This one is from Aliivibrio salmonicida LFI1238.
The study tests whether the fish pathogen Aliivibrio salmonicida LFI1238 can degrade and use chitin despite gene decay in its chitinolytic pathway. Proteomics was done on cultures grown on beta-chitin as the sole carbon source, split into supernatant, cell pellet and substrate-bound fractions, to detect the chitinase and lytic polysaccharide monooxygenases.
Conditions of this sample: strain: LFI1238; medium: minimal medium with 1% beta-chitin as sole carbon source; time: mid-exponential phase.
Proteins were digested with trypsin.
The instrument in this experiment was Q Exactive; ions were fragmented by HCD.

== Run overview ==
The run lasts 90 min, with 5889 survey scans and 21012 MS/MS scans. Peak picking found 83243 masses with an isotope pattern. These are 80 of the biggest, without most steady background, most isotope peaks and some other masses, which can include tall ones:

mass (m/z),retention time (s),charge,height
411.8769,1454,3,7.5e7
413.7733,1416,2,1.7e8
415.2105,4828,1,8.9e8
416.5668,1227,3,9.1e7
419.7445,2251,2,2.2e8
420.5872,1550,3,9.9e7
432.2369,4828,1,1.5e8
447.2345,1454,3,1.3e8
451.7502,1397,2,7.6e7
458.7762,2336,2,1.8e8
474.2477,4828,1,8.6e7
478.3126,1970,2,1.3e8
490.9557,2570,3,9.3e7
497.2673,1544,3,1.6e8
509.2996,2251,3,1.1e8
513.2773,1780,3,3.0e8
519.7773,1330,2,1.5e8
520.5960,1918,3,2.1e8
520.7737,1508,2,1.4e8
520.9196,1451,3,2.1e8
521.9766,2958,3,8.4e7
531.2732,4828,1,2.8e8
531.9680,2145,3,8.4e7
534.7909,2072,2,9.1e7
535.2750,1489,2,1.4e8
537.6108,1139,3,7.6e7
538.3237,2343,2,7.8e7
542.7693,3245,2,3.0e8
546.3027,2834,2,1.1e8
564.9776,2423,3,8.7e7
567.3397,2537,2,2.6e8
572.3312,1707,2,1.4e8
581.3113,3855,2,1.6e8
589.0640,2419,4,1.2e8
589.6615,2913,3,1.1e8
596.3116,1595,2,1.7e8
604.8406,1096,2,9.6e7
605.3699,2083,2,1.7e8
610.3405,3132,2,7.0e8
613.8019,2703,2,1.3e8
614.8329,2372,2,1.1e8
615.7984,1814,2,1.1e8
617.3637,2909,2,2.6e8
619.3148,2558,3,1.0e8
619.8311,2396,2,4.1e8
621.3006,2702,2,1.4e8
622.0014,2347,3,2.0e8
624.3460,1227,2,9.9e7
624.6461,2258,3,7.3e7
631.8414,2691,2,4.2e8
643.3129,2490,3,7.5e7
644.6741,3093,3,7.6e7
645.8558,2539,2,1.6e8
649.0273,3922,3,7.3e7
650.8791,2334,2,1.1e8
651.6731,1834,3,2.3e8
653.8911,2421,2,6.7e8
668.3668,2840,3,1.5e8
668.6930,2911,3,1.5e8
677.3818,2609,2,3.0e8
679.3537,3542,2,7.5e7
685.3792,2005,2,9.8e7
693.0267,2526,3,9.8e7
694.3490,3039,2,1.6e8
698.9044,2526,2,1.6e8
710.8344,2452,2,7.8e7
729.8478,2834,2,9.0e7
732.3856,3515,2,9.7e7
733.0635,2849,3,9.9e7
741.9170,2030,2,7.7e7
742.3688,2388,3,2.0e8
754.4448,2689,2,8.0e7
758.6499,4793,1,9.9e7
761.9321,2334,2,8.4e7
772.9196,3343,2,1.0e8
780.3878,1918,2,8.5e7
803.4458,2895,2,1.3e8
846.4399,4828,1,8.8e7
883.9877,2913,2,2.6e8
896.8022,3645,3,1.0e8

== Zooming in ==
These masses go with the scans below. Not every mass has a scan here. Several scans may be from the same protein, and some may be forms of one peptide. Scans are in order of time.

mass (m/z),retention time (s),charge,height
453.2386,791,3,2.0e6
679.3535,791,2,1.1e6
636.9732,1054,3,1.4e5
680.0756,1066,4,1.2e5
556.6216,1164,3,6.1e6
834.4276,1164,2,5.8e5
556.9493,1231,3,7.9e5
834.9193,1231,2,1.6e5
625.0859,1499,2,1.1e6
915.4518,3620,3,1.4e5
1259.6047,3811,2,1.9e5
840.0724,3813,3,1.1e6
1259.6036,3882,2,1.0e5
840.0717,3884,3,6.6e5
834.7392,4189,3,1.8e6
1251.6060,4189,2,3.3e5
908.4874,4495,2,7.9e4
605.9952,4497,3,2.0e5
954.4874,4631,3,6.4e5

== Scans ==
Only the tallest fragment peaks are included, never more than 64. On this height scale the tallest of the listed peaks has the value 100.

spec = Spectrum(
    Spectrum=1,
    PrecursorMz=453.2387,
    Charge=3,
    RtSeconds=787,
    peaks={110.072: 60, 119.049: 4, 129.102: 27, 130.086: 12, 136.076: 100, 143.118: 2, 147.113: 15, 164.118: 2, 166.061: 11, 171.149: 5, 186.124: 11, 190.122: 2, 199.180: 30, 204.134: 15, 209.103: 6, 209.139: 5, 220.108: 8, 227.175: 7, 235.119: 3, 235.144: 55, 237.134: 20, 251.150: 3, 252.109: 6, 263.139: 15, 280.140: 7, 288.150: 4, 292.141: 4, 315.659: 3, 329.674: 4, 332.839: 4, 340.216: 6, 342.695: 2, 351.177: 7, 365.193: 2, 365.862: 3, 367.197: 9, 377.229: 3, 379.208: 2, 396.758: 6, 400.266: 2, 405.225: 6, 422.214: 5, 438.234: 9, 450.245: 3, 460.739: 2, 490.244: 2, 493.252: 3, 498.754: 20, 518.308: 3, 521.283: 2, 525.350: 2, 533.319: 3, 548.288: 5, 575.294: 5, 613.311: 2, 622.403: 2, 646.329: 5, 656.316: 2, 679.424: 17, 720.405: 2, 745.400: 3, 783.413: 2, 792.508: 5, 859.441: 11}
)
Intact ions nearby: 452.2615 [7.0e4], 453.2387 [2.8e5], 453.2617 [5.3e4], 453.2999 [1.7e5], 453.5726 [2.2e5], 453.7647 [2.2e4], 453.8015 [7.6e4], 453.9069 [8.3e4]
Candidates, best first: {"YVVHNVAHAYGK": "very strong"}
From: Glutamine synthetase (glnA, B6EGQ9)
Assigned peaks:
136.076 → imm Y
110.072 → imm H
235.144 → a2
129.102 → y1-H2O
237.134 → VH internal
498.754 → y9 2+
204.134 → y2
263.139 → b2
147.113 → y1
130.086 → y1-NH3
859.441 → y8
186.124 → y2-H2O
367.197 → y3
438.234 → y4
280.140 → AHA internal
351.177 → VHN internal
252.109 → HN internal
209.103 → AH internal
209.139 → VH-CO internal
646.329 → y6
422.214 → HNVA internal
575.294 → y5
548.288 → y10 2+
288.150 → y5 2+
332.839 → y9 3+
365.862 → y10 3+
745.400 → y7
450.245 → VVHN internal
379.208 → VAHA internal
490.244 → y9-NH3 2+
783.413 → b7
460.739 → b8 2+
613.311 → b5

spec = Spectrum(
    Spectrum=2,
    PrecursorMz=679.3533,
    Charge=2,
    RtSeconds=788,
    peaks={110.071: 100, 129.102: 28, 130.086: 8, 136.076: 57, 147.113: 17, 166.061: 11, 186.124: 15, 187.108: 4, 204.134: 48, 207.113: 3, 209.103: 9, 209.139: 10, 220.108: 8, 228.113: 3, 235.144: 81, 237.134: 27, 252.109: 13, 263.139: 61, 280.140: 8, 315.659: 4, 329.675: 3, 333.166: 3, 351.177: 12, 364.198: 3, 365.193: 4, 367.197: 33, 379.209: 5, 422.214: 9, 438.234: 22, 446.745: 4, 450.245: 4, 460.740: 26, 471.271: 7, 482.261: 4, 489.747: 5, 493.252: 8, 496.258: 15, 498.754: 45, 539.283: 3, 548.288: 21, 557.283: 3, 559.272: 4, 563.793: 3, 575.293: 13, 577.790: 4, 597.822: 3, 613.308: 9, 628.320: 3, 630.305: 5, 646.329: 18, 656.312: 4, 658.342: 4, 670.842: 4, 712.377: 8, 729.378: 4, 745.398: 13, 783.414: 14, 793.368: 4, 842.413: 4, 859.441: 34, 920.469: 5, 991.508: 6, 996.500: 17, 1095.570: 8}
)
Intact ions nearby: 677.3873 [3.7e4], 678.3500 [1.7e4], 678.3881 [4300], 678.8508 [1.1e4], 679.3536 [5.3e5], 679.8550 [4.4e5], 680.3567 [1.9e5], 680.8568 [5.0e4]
The same neutral mass as scan 1, in a different charge state and at about the same time. Recurring here: that scan's y3, y4, y5, y6, y7, y8, y9 2+ and y10 2+.
Candidates, best first: {"YVVHNVAHAYGK": "very strong"}
From: Glutamine synthetase (glnA, B6EGQ9)
Assigned peaks:
110.071 → imm H
235.144 → a2
263.139 → b2
136.076 → imm Y
204.134 → y2
498.754 → y9 2+
859.441 → y8
367.197 → y3
129.102 → y1-H2O
237.134 → VH internal
460.740 → b8 2+
438.234 → y4
548.288 → y10 2+
646.329 → y6
996.500 → y9
147.113 → y1
496.258 → b9 2+
186.124 → y2-H2O
783.414 → b7
252.109 → HN internal
745.398 → y7
575.293 → y5
351.177 → VHN internal
209.139 → VH-CO internal
613.308 → b5
209.103 → AH internal
422.214 → HNVA internal
130.086 → y1-NH3
280.140 → AHA internal
712.377 → b6
1095.570 → y10
991.508 → b9
379.209 → VAHA internal
920.469 → b8
187.108 → y2-NH3
450.245 → VVHN internal
577.790 → b10 2+
670.842 → p-NH3 2+
842.413 → y8-NH3
597.822 → y11 2+

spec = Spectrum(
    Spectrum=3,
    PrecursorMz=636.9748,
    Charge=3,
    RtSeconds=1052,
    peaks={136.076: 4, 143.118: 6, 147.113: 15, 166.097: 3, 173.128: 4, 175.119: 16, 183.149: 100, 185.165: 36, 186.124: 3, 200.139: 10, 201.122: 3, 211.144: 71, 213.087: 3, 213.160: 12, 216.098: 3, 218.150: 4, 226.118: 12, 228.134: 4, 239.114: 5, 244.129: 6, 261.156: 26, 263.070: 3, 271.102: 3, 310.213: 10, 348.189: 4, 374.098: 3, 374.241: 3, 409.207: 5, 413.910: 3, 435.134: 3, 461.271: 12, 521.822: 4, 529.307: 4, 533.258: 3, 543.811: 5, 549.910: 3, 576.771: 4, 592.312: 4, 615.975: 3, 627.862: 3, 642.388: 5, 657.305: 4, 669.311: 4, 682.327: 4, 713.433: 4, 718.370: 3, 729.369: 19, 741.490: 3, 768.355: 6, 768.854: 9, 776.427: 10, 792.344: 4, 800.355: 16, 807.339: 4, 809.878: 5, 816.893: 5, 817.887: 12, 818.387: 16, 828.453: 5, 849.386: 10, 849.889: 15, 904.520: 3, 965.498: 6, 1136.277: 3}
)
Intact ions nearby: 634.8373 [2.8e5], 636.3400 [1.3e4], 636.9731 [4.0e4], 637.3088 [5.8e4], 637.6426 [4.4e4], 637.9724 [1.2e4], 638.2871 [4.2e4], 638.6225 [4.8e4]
Candidates, best first: {"PLVGDNGSGM(+15.99)HVHMSLNK": "very strong"}
From: Glutamine synthetase (glnA, B6EGQ9)
Assigned peaks:
183.149 → a2
211.144 → b2
185.165 → LV-CO internal
261.156 → y2
729.369 → y6
818.387 → y16-CH4SO 2+ 13C
800.355 → y15 2+
849.889 → y16 2+
147.113 → y1
461.271 → y4
213.160 → LV internal
817.887 → y16-CH4SO 2+
200.139 → LN-CO internal
310.213 → b3
768.854 → y15-CH4SO 2+ 13C
768.355 → y15-CH4SO 2+
244.129 → y2-NH3
965.498 → y8
576.771 → y10-NH3 2+
657.305 → y12 2+
592.312 → y5
228.134 → LN internal
173.128 → SL-CO internal
374.241 → y3
201.122 → SL internal

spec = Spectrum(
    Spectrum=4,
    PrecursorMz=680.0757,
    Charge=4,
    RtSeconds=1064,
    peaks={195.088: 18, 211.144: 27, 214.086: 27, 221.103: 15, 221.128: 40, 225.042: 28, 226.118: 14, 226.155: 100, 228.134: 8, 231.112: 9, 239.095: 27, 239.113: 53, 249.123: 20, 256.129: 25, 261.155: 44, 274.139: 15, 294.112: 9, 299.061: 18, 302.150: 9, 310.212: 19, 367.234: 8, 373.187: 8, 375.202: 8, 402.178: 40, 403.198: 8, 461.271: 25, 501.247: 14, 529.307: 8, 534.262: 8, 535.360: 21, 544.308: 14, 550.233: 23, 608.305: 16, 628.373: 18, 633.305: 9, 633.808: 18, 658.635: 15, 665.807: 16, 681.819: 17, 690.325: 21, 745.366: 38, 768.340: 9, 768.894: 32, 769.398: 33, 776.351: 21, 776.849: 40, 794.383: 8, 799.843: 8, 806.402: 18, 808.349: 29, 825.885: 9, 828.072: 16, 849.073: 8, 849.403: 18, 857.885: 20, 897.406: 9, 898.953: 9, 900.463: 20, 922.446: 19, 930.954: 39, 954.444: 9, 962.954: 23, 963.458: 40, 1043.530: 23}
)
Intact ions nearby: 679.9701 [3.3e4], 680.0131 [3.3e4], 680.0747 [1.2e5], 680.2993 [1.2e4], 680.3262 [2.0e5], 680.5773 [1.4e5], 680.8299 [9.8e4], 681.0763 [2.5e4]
Candidates, best first: {"TATFM(+15.99)PKPLVGDNGSGM(+31.99)HVHMSLNK": "very weak", "TATFM(+15.99)PKPLVGDNGSGMHVHM(+31.99)SLNK": "very weak"}
From: Glutamine synthetase (glnA, B6EGQ9), if the peptide is right
Assigned peaks for the first candidate:
261.155 → y2
963.458 → y18 2+ 13C
808.349 → y15 2+
256.129 → b3-H2O
461.271 → y4
550.233 → b5-H2O
962.954 → y18 2+
857.885 → y16 2+
849.403 → y23 3+ 13C
274.139 → b3
954.444 → y18-NH3 2+
403.198 → b4-H2O
849.073 → y23 3+
799.843 → y15-NH3 2+

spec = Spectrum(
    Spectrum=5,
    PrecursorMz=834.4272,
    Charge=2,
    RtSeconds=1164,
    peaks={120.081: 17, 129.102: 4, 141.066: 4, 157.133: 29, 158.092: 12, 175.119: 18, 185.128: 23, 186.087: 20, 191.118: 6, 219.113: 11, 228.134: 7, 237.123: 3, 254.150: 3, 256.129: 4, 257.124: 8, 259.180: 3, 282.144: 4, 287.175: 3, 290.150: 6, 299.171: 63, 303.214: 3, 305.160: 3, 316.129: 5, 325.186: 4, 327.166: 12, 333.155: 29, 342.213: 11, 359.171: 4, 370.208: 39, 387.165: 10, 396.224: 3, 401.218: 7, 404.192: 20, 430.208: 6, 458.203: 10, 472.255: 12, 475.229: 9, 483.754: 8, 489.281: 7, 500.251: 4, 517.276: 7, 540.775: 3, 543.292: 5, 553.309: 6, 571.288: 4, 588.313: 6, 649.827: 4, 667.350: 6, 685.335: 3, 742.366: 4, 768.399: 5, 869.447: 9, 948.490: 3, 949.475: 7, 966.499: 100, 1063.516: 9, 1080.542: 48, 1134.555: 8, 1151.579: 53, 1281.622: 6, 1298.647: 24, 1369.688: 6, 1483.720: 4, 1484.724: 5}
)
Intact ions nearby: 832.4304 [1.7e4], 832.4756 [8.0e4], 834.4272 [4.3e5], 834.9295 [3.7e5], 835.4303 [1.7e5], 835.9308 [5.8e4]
Candidates, best first: {"AINAFANPTTNSYKR": "very strong"}
From: Glutamine synthetase (glnA, B6EGQ9)
Assigned peaks:
966.499 → y8
299.171 → b3
1151.579 → y10
1080.542 → y9
370.208 → b4
333.155 → NAF internal
157.133 → a2
1298.647 → y11
185.128 → b2
186.087 → NA internal
404.192 → NAFA internal
175.119 → y1
120.081 → imm F
158.092 → y1-NH3
342.213 → a4
219.113 → AF internal
869.447 → y7
1063.516 → y9-NH3
1134.555 → y10-NH3
483.754 → y8 2+
517.276 → b5
489.281 → a5
949.475 → y8-NH3
228.134 → IN internal
290.150 → AFA internal
553.309 → y4
1369.688 → y12
667.350 → y5
191.118 → AF-CO internal
588.313 → b6
1281.622 → y11-NH3
430.208 → FANP internal
768.399 → y6
1484.724 → y13 13C
649.827 → y11 2+
282.144 → b3-NH3
742.366 → y13 2+
571.288 → b6-NH3
500.251 → b5-NH3
1483.720 → y13
948.490 → y8-H2O
303.214 → y2
540.775 → y9 2+

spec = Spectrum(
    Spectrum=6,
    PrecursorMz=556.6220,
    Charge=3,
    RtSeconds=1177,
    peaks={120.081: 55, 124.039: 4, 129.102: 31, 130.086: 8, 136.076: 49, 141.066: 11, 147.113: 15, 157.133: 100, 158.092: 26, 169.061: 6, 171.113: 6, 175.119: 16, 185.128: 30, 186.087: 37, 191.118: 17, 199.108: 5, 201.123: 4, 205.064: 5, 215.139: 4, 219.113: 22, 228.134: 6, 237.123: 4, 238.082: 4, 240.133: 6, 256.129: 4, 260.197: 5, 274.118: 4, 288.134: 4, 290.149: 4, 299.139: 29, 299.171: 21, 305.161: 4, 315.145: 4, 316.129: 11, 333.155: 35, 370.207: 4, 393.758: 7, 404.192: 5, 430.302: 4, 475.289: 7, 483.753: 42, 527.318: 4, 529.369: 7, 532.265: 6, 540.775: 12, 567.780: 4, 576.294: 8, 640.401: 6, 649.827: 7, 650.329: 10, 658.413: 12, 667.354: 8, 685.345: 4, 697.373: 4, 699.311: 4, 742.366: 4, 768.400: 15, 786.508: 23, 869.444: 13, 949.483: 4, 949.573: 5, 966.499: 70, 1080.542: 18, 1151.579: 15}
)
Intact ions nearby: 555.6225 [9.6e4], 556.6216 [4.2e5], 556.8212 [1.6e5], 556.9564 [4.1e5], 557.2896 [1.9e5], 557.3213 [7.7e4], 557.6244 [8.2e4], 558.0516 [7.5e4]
The same neutral mass as scan 5, in a different charge state and at about the same time. Recurring here: scan 5's y7, y8, y8 2+, y9, y9 2+, y10, y11 2+ and y13 2+.
Candidates, best first: {"AINAFANPTTNSYKR": "very strong"}
From: Glutamine synthetase (glnA, B6EGQ9)
Assigned peaks:
157.133 → a2
966.499 → y8
120.081 → imm F
136.076 → imm Y
483.753 → y8 2+
186.087 → NA internal
333.155 → NAF internal
185.128 → b2
158.092 → y1-NH3
219.113 → AF internal
299.171 → b3
1080.542 → y9
191.118 → AF-CO internal
175.119 → y1
768.400 → y6
1151.579 → y10
869.444 → y7
540.775 → y9 2+
650.329 → y5-NH3
576.294 → y10 2+
667.354 → y5
649.827 → y11 2+
532.265 → y9-NH3 2+
171.113 → PT-CO internal
228.134 → IN internal
404.192 → NAFA internal
199.108 → PT internal
290.149 → AFA internal
742.366 → y13 2+
685.345 → y12 2+
567.780 → y10-NH3 2+
370.207 → b4

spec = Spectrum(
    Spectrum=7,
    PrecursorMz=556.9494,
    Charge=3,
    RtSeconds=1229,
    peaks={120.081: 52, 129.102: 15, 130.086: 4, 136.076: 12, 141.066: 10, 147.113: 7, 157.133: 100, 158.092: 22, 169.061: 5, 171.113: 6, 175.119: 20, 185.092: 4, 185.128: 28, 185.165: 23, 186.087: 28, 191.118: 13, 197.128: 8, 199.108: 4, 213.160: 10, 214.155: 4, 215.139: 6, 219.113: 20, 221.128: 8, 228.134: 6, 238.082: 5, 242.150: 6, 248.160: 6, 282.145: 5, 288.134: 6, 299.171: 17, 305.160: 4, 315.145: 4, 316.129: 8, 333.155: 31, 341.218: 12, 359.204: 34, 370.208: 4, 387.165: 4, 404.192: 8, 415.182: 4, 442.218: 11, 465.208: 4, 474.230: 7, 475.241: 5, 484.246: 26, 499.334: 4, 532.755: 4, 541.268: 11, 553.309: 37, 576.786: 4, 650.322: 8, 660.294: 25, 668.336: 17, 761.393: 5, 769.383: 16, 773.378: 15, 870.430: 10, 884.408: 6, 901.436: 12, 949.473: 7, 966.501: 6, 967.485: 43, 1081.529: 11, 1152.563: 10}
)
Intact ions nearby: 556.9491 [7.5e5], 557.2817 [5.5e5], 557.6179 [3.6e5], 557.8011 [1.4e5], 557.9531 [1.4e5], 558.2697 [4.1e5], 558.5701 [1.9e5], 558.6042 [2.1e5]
Relative to scan 6, the neutral mass is about 0.98 Da heavier. Recurring here: scan 6's b2, b3, b4 and y1. Shifted by that mass, divided by the ion's charge: scan 6's y5 to 668.336, y6 to 769.383, y7 to 870.430, y8 to 967.485, y8 2+ to 484.246.
Candidates, best first: {"AINAFANPTTN(+0.98)SYKR": "very strong"}
From: Glutamine synthetase (glnA, B6EGQ9)
Assigned peaks:
157.133 → a2
120.081 → imm F
967.485 → y8
553.309 → y4
333.155 → NAF internal
186.087 → NA internal
185.128 → b2
484.246 → y8 2+
158.092 → y1-NH3
175.119 → y1
219.113 → AF internal
668.336 → y5
299.171 → b3
769.383 → y6
191.118 → AF-CO internal
136.076 → imm Y
1081.529 → y9
541.268 → y9 2+
870.430 → y7
1152.563 → y10
404.192 → NAFA internal
650.322 → y11 2+
949.473 → y8-H2O
171.113 → PT-CO internal
228.134 → IN internal
282.145 → b3-NH3
475.241 → y8-H2O 2+
532.755 → y9-NH3 2+
199.108 → PT internal
576.786 → y10 2+
415.182 → PTTN(+0.98) internal
370.208 → b4

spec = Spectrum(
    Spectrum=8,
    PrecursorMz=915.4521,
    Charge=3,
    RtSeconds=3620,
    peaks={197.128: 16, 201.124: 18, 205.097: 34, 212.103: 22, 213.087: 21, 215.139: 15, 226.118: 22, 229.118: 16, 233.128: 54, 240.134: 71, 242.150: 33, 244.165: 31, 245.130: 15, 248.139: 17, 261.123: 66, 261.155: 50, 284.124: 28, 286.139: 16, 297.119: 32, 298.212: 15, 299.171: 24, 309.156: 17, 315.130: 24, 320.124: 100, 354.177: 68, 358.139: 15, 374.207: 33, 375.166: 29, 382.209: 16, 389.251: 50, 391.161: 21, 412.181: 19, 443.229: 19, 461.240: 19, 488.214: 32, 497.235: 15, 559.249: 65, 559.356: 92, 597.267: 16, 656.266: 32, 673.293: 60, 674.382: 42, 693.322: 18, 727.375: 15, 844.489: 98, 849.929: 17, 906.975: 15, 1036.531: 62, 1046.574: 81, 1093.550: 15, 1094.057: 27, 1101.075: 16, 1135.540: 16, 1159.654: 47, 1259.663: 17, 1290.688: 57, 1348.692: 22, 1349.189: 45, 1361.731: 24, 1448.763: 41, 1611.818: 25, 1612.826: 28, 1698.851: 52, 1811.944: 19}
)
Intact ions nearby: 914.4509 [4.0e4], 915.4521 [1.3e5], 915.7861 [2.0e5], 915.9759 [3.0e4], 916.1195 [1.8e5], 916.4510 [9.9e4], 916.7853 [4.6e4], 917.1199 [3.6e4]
Candidates, best first: {"FGDPAANPYLSYSAMLMAGLDGIKNK": "very strong"}
From: Glutamine synthetase (glnA, B6EGQ9)
Assigned peaks:
320.124 → b3
844.489 → y8
559.356 → y5
1046.574 → y10
240.134 → PAA internal
354.177 → PAAN internal
261.123 → PY internal
559.249 → b6
1036.531 → y19 2+
673.293 → b7
1290.688 → y12
233.128 → PY-CO internal
1698.851 → y16
261.155 → y2
389.251 → y3
1159.654 → y11
674.382 → y6
1448.763 → y14
205.097 → b2
374.207 → PYL internal
242.150 → AGL internal
656.266 → b7-NH3
488.214 → b5
375.166 → NPY internal
1612.826 → y15 13C
284.124 → DPA internal
1094.057 → y20 2+ 13C
1611.818 → y15
1361.731 → y13
212.103 → NP internal
213.087 → DP internal
461.240 → PYLS internal
1811.944 → y17
201.124 → LS internal
849.929 → y16 2+
229.118 → LD internal
286.139 → GLD internal
245.130 → ML internal
1093.550 → y20 2+

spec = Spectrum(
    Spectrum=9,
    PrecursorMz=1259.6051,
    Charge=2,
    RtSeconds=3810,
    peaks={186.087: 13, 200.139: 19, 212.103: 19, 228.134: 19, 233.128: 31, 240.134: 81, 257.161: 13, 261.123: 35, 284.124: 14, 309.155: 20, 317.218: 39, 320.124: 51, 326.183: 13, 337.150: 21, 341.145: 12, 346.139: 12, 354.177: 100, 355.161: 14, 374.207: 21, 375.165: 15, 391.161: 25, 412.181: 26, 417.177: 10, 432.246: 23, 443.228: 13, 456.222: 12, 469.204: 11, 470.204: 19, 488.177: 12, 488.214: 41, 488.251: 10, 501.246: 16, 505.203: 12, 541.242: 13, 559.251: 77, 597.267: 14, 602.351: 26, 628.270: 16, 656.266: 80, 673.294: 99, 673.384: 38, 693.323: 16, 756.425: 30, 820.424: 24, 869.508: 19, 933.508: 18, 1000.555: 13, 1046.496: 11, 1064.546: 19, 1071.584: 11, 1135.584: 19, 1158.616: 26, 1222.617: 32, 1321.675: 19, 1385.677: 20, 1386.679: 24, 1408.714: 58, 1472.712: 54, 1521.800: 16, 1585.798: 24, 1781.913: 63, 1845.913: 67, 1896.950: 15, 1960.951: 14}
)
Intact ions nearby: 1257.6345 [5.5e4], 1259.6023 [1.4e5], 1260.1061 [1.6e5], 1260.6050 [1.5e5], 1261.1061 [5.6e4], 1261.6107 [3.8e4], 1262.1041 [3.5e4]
Relative to scan 8, the neutral mass is about 226.14 Da lighter. Recurring here: scan 8's b3, b5, b6 and b7. Shifted by that mass: scan 8's y10 to 820.424 (y8 here), y11 to 933.508 (y9 here), y12 to 1064.546 (y10 here), y13 to 1135.584 (y11 here), y14 to 1222.617 (y12 here).
Candidates, best first: {"FGDPAANPYLSYSAMLM(+15.99)AGLDGIK": "very strong"}
From: Glutamine synthetase (glnA, B6EGQ9)
Assigned peaks:
354.177 → PAAN internal
673.294 → b7
240.134 → PAA internal
656.266 → b7-NH3
559.251 → b6
1845.913 → y17
1781.913 → y17-CH4SO
1408.714 → y14-CH4SO
1472.712 → y14
320.124 → b3
488.214 → b5
317.218 → y3
673.384 → y7
261.123 → PY internal
1222.617 → y12
233.128 → PY-CO internal
756.425 → y8-CH4SO
602.351 → y6
1158.616 → y12-CH4SO
1386.679 → y13 13C
820.424 → y8
1585.798 → y15
432.246 → y4
374.207 → PYL internal
1385.677 → y13
212.103 → NP internal
1064.546 → y10
1321.675 → y13-CH4SO
470.204 → b5-H2O
1135.584 → y11
869.508 → y9-CH4SO
933.508 → y9
1521.800 → y15-CH4SO
375.165 → NPY internal
355.161 → DPAA internal
284.124 → DPA internal
541.242 → b6-H2O
186.087 → AN internal
1000.555 → y10-CH4SO
341.145 → GDPA internal
1071.584 → y11-CH4SO
1046.496 → b10
417.177 → b4
488.251 → NPYL internal

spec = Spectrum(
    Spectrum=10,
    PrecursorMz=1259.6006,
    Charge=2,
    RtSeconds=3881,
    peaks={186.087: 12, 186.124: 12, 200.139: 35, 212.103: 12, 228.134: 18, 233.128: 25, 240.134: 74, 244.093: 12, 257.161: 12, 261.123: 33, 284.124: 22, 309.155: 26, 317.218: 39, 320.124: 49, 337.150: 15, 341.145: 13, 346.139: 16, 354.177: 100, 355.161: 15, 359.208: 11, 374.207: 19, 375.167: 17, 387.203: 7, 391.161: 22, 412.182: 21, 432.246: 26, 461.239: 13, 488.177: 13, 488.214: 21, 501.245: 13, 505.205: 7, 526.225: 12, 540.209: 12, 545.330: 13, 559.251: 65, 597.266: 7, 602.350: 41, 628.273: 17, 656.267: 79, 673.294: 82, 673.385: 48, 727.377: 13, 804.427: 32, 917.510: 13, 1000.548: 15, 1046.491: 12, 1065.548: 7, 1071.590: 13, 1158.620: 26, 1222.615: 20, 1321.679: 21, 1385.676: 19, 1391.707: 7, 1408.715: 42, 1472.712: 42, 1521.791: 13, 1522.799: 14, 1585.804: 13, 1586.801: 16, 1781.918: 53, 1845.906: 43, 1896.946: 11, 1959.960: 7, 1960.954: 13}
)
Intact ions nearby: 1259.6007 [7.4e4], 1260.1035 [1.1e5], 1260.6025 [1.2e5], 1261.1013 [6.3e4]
The same precursor as scan 9. A modification may sit on another residue here, which would move the fragments between the two sites. Recurring here: that scan's y4, y6, y7, y12, y13, y14, y15 and y17.
Candidates, best first: {"FGDPAANPYLSYSAM(+15.99)LMAGLDGIK": "very strong"}
From: Glutamine synthetase (glnA, B6EGQ9)
Assigned peaks:
354.177 → PAAN internal
673.294 → b7
656.267 → b7-NH3
240.134 → PAA internal
559.251 → b6
1781.918 → y17-CH4SO
320.124 → b3
673.385 → y7
1845.906 → y17
1408.715 → y14-CH4SO
1472.712 → y14
602.350 → y6
317.218 → y3
261.123 → PY internal
804.427 → y8
1158.620 → y12-CH4SO
432.246 → y4
233.128 → PY-CO internal
284.124 → DPA internal
488.214 → b5
1321.679 → y13-CH4SO
1222.615 → y12
374.207 → PYL internal
1385.676 → y13
375.167 → NPY internal
1586.801 → y15 13C
355.161 → DPAA internal
1000.548 → y10-CH4SO
1522.799 → y15-CH4SO 13C
545.330 → y5
341.145 → GDPA internal
461.239 → PYLS internal
1071.590 → y11-CH4SO
1960.954 → y18 13C
917.510 → y9
1521.791 → y15-CH4SO
1585.804 → y15
212.103 → NP internal
1046.491 → b10
186.087 → AN internal
1959.960 → y18

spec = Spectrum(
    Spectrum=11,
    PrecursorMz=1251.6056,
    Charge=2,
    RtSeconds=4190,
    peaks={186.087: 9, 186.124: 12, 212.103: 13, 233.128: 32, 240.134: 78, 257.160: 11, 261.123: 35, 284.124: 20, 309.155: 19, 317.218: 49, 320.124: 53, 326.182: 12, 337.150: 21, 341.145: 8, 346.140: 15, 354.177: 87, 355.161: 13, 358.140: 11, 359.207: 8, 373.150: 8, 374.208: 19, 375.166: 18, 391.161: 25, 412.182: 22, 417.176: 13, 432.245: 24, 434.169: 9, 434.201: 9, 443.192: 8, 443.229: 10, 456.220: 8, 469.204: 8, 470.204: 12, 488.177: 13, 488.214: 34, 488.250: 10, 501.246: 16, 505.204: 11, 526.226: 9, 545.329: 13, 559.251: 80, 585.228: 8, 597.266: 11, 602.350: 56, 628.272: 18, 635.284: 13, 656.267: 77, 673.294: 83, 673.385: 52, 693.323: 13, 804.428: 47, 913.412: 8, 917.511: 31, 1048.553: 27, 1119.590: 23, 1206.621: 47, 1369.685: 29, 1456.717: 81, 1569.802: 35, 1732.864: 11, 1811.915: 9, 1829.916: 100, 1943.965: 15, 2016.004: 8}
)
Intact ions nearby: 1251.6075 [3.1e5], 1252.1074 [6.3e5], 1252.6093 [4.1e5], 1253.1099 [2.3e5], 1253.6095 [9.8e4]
Relative to scan 10, this peptide measures about 15.99 Da lighter. The peaks in common include that scan's b7, y3, y4, y5, y6, y7, y8 and y9. Moved by the same mass: scan 10's y12 to 1206.621, y13 to 1369.685, y14 to 1456.717, y15 to 1569.802, y17 to 1829.916.
Candidates, best first: {"FGDPAANPYLSYSAMLMAGLDGIK": "very strong"}
From: Glutamine synthetase (glnA, B6EGQ9)
Assigned peaks:
1829.916 → y17
354.177 → PAAN internal
673.294 → b7
1456.717 → y14
559.251 → b6
240.134 → PAA internal
656.267 → b7-NH3
602.350 → y6
320.124 → b3
673.385 → y7
317.218 → y3
804.428 → y8
1206.621 → y12
261.123 → PY internal
1569.802 → y15
488.214 → b5
233.128 → PY-CO internal
917.511 → y9
1369.685 → y13
1048.553 → y10
432.245 → y4
1119.590 → y11
284.124 → DPA internal
374.208 → PYL internal
375.166 → NPY internal
1943.965 → y18
355.161 → DPAA internal
417.176 → b4
212.103 → NP internal
545.329 → y5
470.204 → b5-H2O
1732.864 → y16
488.250 → NPYL internal
1811.915 → y17-H2O
186.087 → AN internal
341.145 → GDPA internal

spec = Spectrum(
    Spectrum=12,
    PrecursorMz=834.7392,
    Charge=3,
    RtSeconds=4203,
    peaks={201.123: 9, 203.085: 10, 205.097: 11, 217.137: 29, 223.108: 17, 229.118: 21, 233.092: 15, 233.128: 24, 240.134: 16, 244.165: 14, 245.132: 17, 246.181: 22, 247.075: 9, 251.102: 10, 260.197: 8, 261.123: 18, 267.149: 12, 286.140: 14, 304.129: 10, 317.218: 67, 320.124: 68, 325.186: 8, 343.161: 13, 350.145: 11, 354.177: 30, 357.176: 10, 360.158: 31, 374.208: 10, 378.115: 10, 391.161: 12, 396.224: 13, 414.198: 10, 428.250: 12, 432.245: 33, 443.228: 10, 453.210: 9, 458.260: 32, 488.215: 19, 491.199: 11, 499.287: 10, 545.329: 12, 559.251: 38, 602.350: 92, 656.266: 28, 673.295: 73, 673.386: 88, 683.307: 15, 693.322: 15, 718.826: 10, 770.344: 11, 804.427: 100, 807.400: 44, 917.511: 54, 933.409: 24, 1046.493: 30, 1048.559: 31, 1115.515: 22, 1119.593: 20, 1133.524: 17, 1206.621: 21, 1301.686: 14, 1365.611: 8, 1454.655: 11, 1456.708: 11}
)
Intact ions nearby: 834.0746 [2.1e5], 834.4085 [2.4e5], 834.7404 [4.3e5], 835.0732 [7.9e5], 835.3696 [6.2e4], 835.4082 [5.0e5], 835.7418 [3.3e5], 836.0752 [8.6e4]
The same neutral mass as scan 11, at another charge and at about the same time. The peaks in common include scan 11's y6, y7, y8, y9, y10, y11, y12 and y14.
Candidates, best first: {"FGDPAANPYLSYSAMLMAGLDGIK": "very strong"}
From: Glutamine synthetase (glnA, B6EGQ9)
Assigned peaks:
804.427 → y8
602.350 → y6
673.386 → y7
673.295 → b7
320.124 → b3
317.218 → y3
917.511 → y9
559.251 → b6
432.245 → y4
1048.559 → y10
354.177 → PAAN internal
1046.493 → b10
217.137 → ML-CO internal
656.266 → b7-NH3
933.409 → b9
233.128 → PY-CO internal
1115.515 → b11-H2O
1206.621 → y12
229.118 → LD internal
1119.593 → y11
488.215 → b5
261.123 → PY internal
1133.524 → b11
223.108 → SY-CO internal
245.132 → ML internal
240.134 → PAA internal
233.092 → SY-H2O internal
286.140 → GLD internal
343.161 → GLDG internal
545.329 → y5
1454.655 → b14
1456.708 → y14
770.344 → b8
205.097 → b2
374.208 → PYL internal
251.102 → SY internal
203.085 → AM internal
357.176 → AGLD internal
201.123 → LS internal
1365.611 → b13-H2O
260.197 → y2

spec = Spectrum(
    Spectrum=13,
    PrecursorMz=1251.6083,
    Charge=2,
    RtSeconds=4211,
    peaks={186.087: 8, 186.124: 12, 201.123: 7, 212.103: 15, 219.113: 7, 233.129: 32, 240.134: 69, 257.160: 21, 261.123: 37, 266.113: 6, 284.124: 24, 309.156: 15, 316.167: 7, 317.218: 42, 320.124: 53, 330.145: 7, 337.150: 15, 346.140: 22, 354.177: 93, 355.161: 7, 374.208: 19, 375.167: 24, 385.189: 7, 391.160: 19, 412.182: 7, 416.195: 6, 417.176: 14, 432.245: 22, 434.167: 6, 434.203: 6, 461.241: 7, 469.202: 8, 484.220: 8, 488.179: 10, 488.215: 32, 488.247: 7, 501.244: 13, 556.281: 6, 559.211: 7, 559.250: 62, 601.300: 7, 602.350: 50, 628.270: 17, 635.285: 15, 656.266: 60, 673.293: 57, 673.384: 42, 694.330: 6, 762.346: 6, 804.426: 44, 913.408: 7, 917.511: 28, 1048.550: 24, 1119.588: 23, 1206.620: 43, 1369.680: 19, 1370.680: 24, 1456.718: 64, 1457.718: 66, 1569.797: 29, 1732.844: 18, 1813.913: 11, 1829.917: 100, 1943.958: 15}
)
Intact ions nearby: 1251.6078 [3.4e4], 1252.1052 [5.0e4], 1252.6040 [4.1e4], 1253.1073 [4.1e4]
Same precursor as scan 11 and at about the same time. Recurring here: scan 11's y10, y11, y12, y13, y14, y15, y17 and y18.
Candidates, best first: {"FGDPAANPYLSYSAMLMAGLDGIK": "very strong"}
From: Glutamine synthetase (glnA, B6EGQ9)
Assigned peaks:
1829.917 → y17
354.177 → PAAN internal
240.134 → PAA internal
1457.718 → y14 13C
1456.718 → y14
559.250 → b6
656.266 → b7-NH3
673.293 → b7
320.124 → b3
602.350 → y6
804.426 → y8
1206.620 → y12
673.384 → y7
317.218 → y3
261.123 → PY internal
488.215 → b5
233.129 → PY-CO internal
1569.797 → y15
917.511 → y9
1048.550 → y10
1370.680 → y13 13C
375.167 → NPY internal
284.124 → DPA internal
1119.588 → y11
432.245 → y4
1369.680 → y13
374.208 → PYL internal
1943.958 → y18
212.103 → NP internal
417.176 → b4
186.087 → AN internal
355.161 → DPAA internal
201.123 → LS internal
461.241 → PYLS internal
488.247 → NPYL internal
316.167 → AML internal

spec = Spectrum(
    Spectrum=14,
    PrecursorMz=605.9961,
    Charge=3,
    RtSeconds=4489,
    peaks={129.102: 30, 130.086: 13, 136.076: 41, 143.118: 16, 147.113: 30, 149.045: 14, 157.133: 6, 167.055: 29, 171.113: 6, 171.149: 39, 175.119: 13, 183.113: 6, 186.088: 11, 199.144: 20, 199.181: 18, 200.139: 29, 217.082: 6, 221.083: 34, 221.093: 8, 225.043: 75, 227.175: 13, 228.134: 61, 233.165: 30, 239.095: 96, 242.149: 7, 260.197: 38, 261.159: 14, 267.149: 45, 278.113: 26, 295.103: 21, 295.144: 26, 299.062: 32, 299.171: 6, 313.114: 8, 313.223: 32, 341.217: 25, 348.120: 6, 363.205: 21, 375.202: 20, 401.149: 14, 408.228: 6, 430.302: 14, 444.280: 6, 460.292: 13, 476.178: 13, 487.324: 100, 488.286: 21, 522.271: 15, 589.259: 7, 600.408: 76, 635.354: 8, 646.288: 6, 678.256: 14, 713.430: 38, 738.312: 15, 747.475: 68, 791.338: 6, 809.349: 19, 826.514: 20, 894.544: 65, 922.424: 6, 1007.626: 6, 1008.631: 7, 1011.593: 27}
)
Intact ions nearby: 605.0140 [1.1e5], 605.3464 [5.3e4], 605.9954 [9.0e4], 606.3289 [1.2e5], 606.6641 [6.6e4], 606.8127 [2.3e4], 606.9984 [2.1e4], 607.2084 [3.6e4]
Candidates, best first: {"YGGLSEMAIFFIGGIIK": "very strong"}
From: Glutamine synthetase (glnA, B6EGQ9)
Assigned peaks:
487.324 → y5
600.408 → y6
747.475 → y7
894.544 → y8
228.134 → GGL internal
136.076 → imm Y
260.197 → y2
147.113 → y1
129.102 → y1-H2O
278.113 → b3
341.217 → IGGI internal
375.202 → FIGG internal
809.349 → b8
738.312 → b7
430.302 → y4
130.086 → y1-NH3
221.093 → b2
1008.631 → y9 13C
589.259 → b6-H2O
408.228 → IFF internal
791.338 → b8-H2O
1007.626 → y9
922.424 → b9
348.120 → SEM internal

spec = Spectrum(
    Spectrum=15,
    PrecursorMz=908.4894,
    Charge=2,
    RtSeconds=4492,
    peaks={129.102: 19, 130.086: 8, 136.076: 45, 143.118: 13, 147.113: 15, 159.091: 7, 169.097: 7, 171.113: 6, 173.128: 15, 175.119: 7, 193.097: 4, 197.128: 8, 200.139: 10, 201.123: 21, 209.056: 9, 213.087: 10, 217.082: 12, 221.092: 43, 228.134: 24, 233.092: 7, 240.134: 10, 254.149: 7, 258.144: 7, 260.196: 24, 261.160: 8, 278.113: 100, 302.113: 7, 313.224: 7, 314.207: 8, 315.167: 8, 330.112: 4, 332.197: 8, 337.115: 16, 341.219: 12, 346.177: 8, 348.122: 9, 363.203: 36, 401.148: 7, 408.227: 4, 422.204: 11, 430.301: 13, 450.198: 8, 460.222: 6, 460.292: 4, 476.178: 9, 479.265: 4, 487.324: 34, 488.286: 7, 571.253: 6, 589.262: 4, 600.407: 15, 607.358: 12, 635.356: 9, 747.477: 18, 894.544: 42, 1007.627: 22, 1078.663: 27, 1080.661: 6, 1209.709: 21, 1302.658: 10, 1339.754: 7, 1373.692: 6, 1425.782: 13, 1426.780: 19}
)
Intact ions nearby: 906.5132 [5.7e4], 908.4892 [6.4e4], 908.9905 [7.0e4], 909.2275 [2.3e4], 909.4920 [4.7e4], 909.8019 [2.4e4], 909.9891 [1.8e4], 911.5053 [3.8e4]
The same neutral mass as scan 14, at another charge and at about the same time. Shared peaks include that scan's y1, y2, y4, y5, y6, y7, y8 and y9.
Candidates, best first: {"YGGLSEMAIFFIGGIIK": "very strong"}
From: Glutamine synthetase (glnA, B6EGQ9)
Assigned peaks:
278.113 → b3
136.076 → imm Y
221.092 → b2
894.544 → y8
487.324 → y5
1078.663 → y10
228.134 → GGL internal
260.196 → y2
1007.627 → y9
201.123 → LS internal
1209.709 → y11
129.102 → y1-H2O
1426.780 → y13 13C
747.477 → y7
173.128 → LS-CO internal
600.407 → y6
147.113 → y1
430.301 → y4
1425.782 → y13
143.118 → GL-CO internal
217.082 → SE internal
341.219 → IGGI internal
240.134 → GLS-H2O internal
348.122 → SEM internal
332.197 → AIF internal
315.167 → GGLS internal
261.160 → IF internal
130.086 → y1-NH3
258.144 → GLS internal
460.222 → b5-H2O
171.113 → GL internal
479.265 → AIFF internal
193.097 → a2
330.112 → SEM-H2O internal
408.227 → IFF internal
589.262 → b6-H2O

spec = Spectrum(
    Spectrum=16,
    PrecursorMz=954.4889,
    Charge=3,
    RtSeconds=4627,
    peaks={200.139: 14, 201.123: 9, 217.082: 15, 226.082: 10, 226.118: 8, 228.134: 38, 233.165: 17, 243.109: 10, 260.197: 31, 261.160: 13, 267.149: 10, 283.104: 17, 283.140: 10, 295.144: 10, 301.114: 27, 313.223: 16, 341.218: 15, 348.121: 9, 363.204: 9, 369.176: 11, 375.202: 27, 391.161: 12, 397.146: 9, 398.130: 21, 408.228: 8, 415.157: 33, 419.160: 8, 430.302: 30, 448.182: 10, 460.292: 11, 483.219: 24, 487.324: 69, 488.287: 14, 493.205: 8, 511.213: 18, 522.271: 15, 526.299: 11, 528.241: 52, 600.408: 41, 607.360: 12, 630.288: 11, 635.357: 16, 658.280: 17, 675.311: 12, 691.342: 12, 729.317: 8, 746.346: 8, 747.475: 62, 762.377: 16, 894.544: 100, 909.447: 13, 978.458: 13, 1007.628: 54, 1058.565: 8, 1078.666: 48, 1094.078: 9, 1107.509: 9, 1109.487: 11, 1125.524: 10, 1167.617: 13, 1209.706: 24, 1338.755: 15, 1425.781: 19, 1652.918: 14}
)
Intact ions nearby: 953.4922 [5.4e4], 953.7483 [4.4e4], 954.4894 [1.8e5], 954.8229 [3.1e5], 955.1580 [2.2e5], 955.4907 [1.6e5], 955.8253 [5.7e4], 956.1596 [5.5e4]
Relative to scan 14, the neutral mass is about 1045.48 Da heavier. Shared peaks include that scan's y2, y4, y5, y6, y7, y8 and y9.
Candidates, best first: {"DGQNLFAGDKYGGLSEMAIFFIGGIIK": "very strong"}
From: Glutamine synthetase (glnA, B6EGQ9)
Assigned peaks:
894.544 → y8
487.324 → y5
747.475 → y7
1007.628 → y9
528.241 → b5
1078.666 → y10
600.408 → y6
228.134 → NL internal
415.157 → b4
260.197 → y2
430.302 → y4
375.202 → NLF internal
301.114 → b3
1209.706 → y11
398.130 → b4-NH3
1425.781 → y13
511.213 → b5-NH3
233.165 → LF-CO internal
283.104 → b3-H2O
658.280 → b6-NH3
341.218 → IGGI internal
217.082 → SE internal
1338.755 → y12
200.139 → NL-CO internal
1652.918 → y16
261.160 → LF internal
1167.617 → y22 2+
675.311 → b6
391.161 → FAGD internal
243.109 → QN internal
295.144 → FF internal
267.149 → FF-CO internal
1094.078 → y21 2+
201.123 → LS internal
397.146 → b4-H2O
348.121 → SEM internal
729.317 → b7-NH3
746.346 → b7
419.160 → SEMA internal
1058.565 → y20 2+
408.228 → IFF internal

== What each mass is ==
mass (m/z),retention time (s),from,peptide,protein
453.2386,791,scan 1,YVVHNVAHAYGK,glnA
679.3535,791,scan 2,YVVHNVAHAYGK,glnA
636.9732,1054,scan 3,PLVGDNGSGM(+15.99)HVHMSLNK,glnA
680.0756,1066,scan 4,TATFM(+15.99)PKPLVGDNGSGM(+31.99)HVHMSLNK (only a guess),"glnA, if the peptide is right"
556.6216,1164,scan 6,AINAFANPTTNSYKR,glnA
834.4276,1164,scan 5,AINAFANPTTNSYKR,glnA
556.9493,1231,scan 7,AINAFANPTTN(+0.98)SYKR,glnA
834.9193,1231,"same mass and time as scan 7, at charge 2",AINAFANPTTN(+0.98)SYKR,glnA
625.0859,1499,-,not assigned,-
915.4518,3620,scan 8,FGDPAANPYLSYSAMLMAGLDGIKNK,glnA
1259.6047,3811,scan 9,FGDPAANPYLSYSAMLM(+15.99)AGLDGIK,glnA
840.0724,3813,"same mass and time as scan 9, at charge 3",FGDPAANPYLSYSAMLM(+15.99)AGLDGIK,glnA
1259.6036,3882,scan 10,FGDPAANPYLSYSAM(+15.99)LMAGLDGIK,glnA
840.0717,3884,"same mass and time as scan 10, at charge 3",FGDPAANPYLSYSAM(+15.99)LMAGLDGIK,glnA
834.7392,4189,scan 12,FGDPAANPYLSYSAMLMAGLDGIK,glnA
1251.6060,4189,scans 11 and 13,FGDPAANPYLSYSAMLMAGLDGIK,glnA
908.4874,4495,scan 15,YGGLSEMAIFFIGGIIK,glnA
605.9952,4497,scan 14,YGGLSEMAIFFIGGIIK,glnA
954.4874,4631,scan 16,DGQNLFAGDKYGGLSEMAIFFIGGIIK,glnA

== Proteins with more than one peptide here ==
- Scans 1, 2, 3, 5, 6, 7, 8, 9, 10, 11, 12, 13, 14, 15 and 16: 7 peptides of Glutamine synthetase (glnA, B6EGQ9). These scans cover residues 241-252, 260-304, 308-322 and 361-386 of its 469 residues. Scan 4 may belong here too.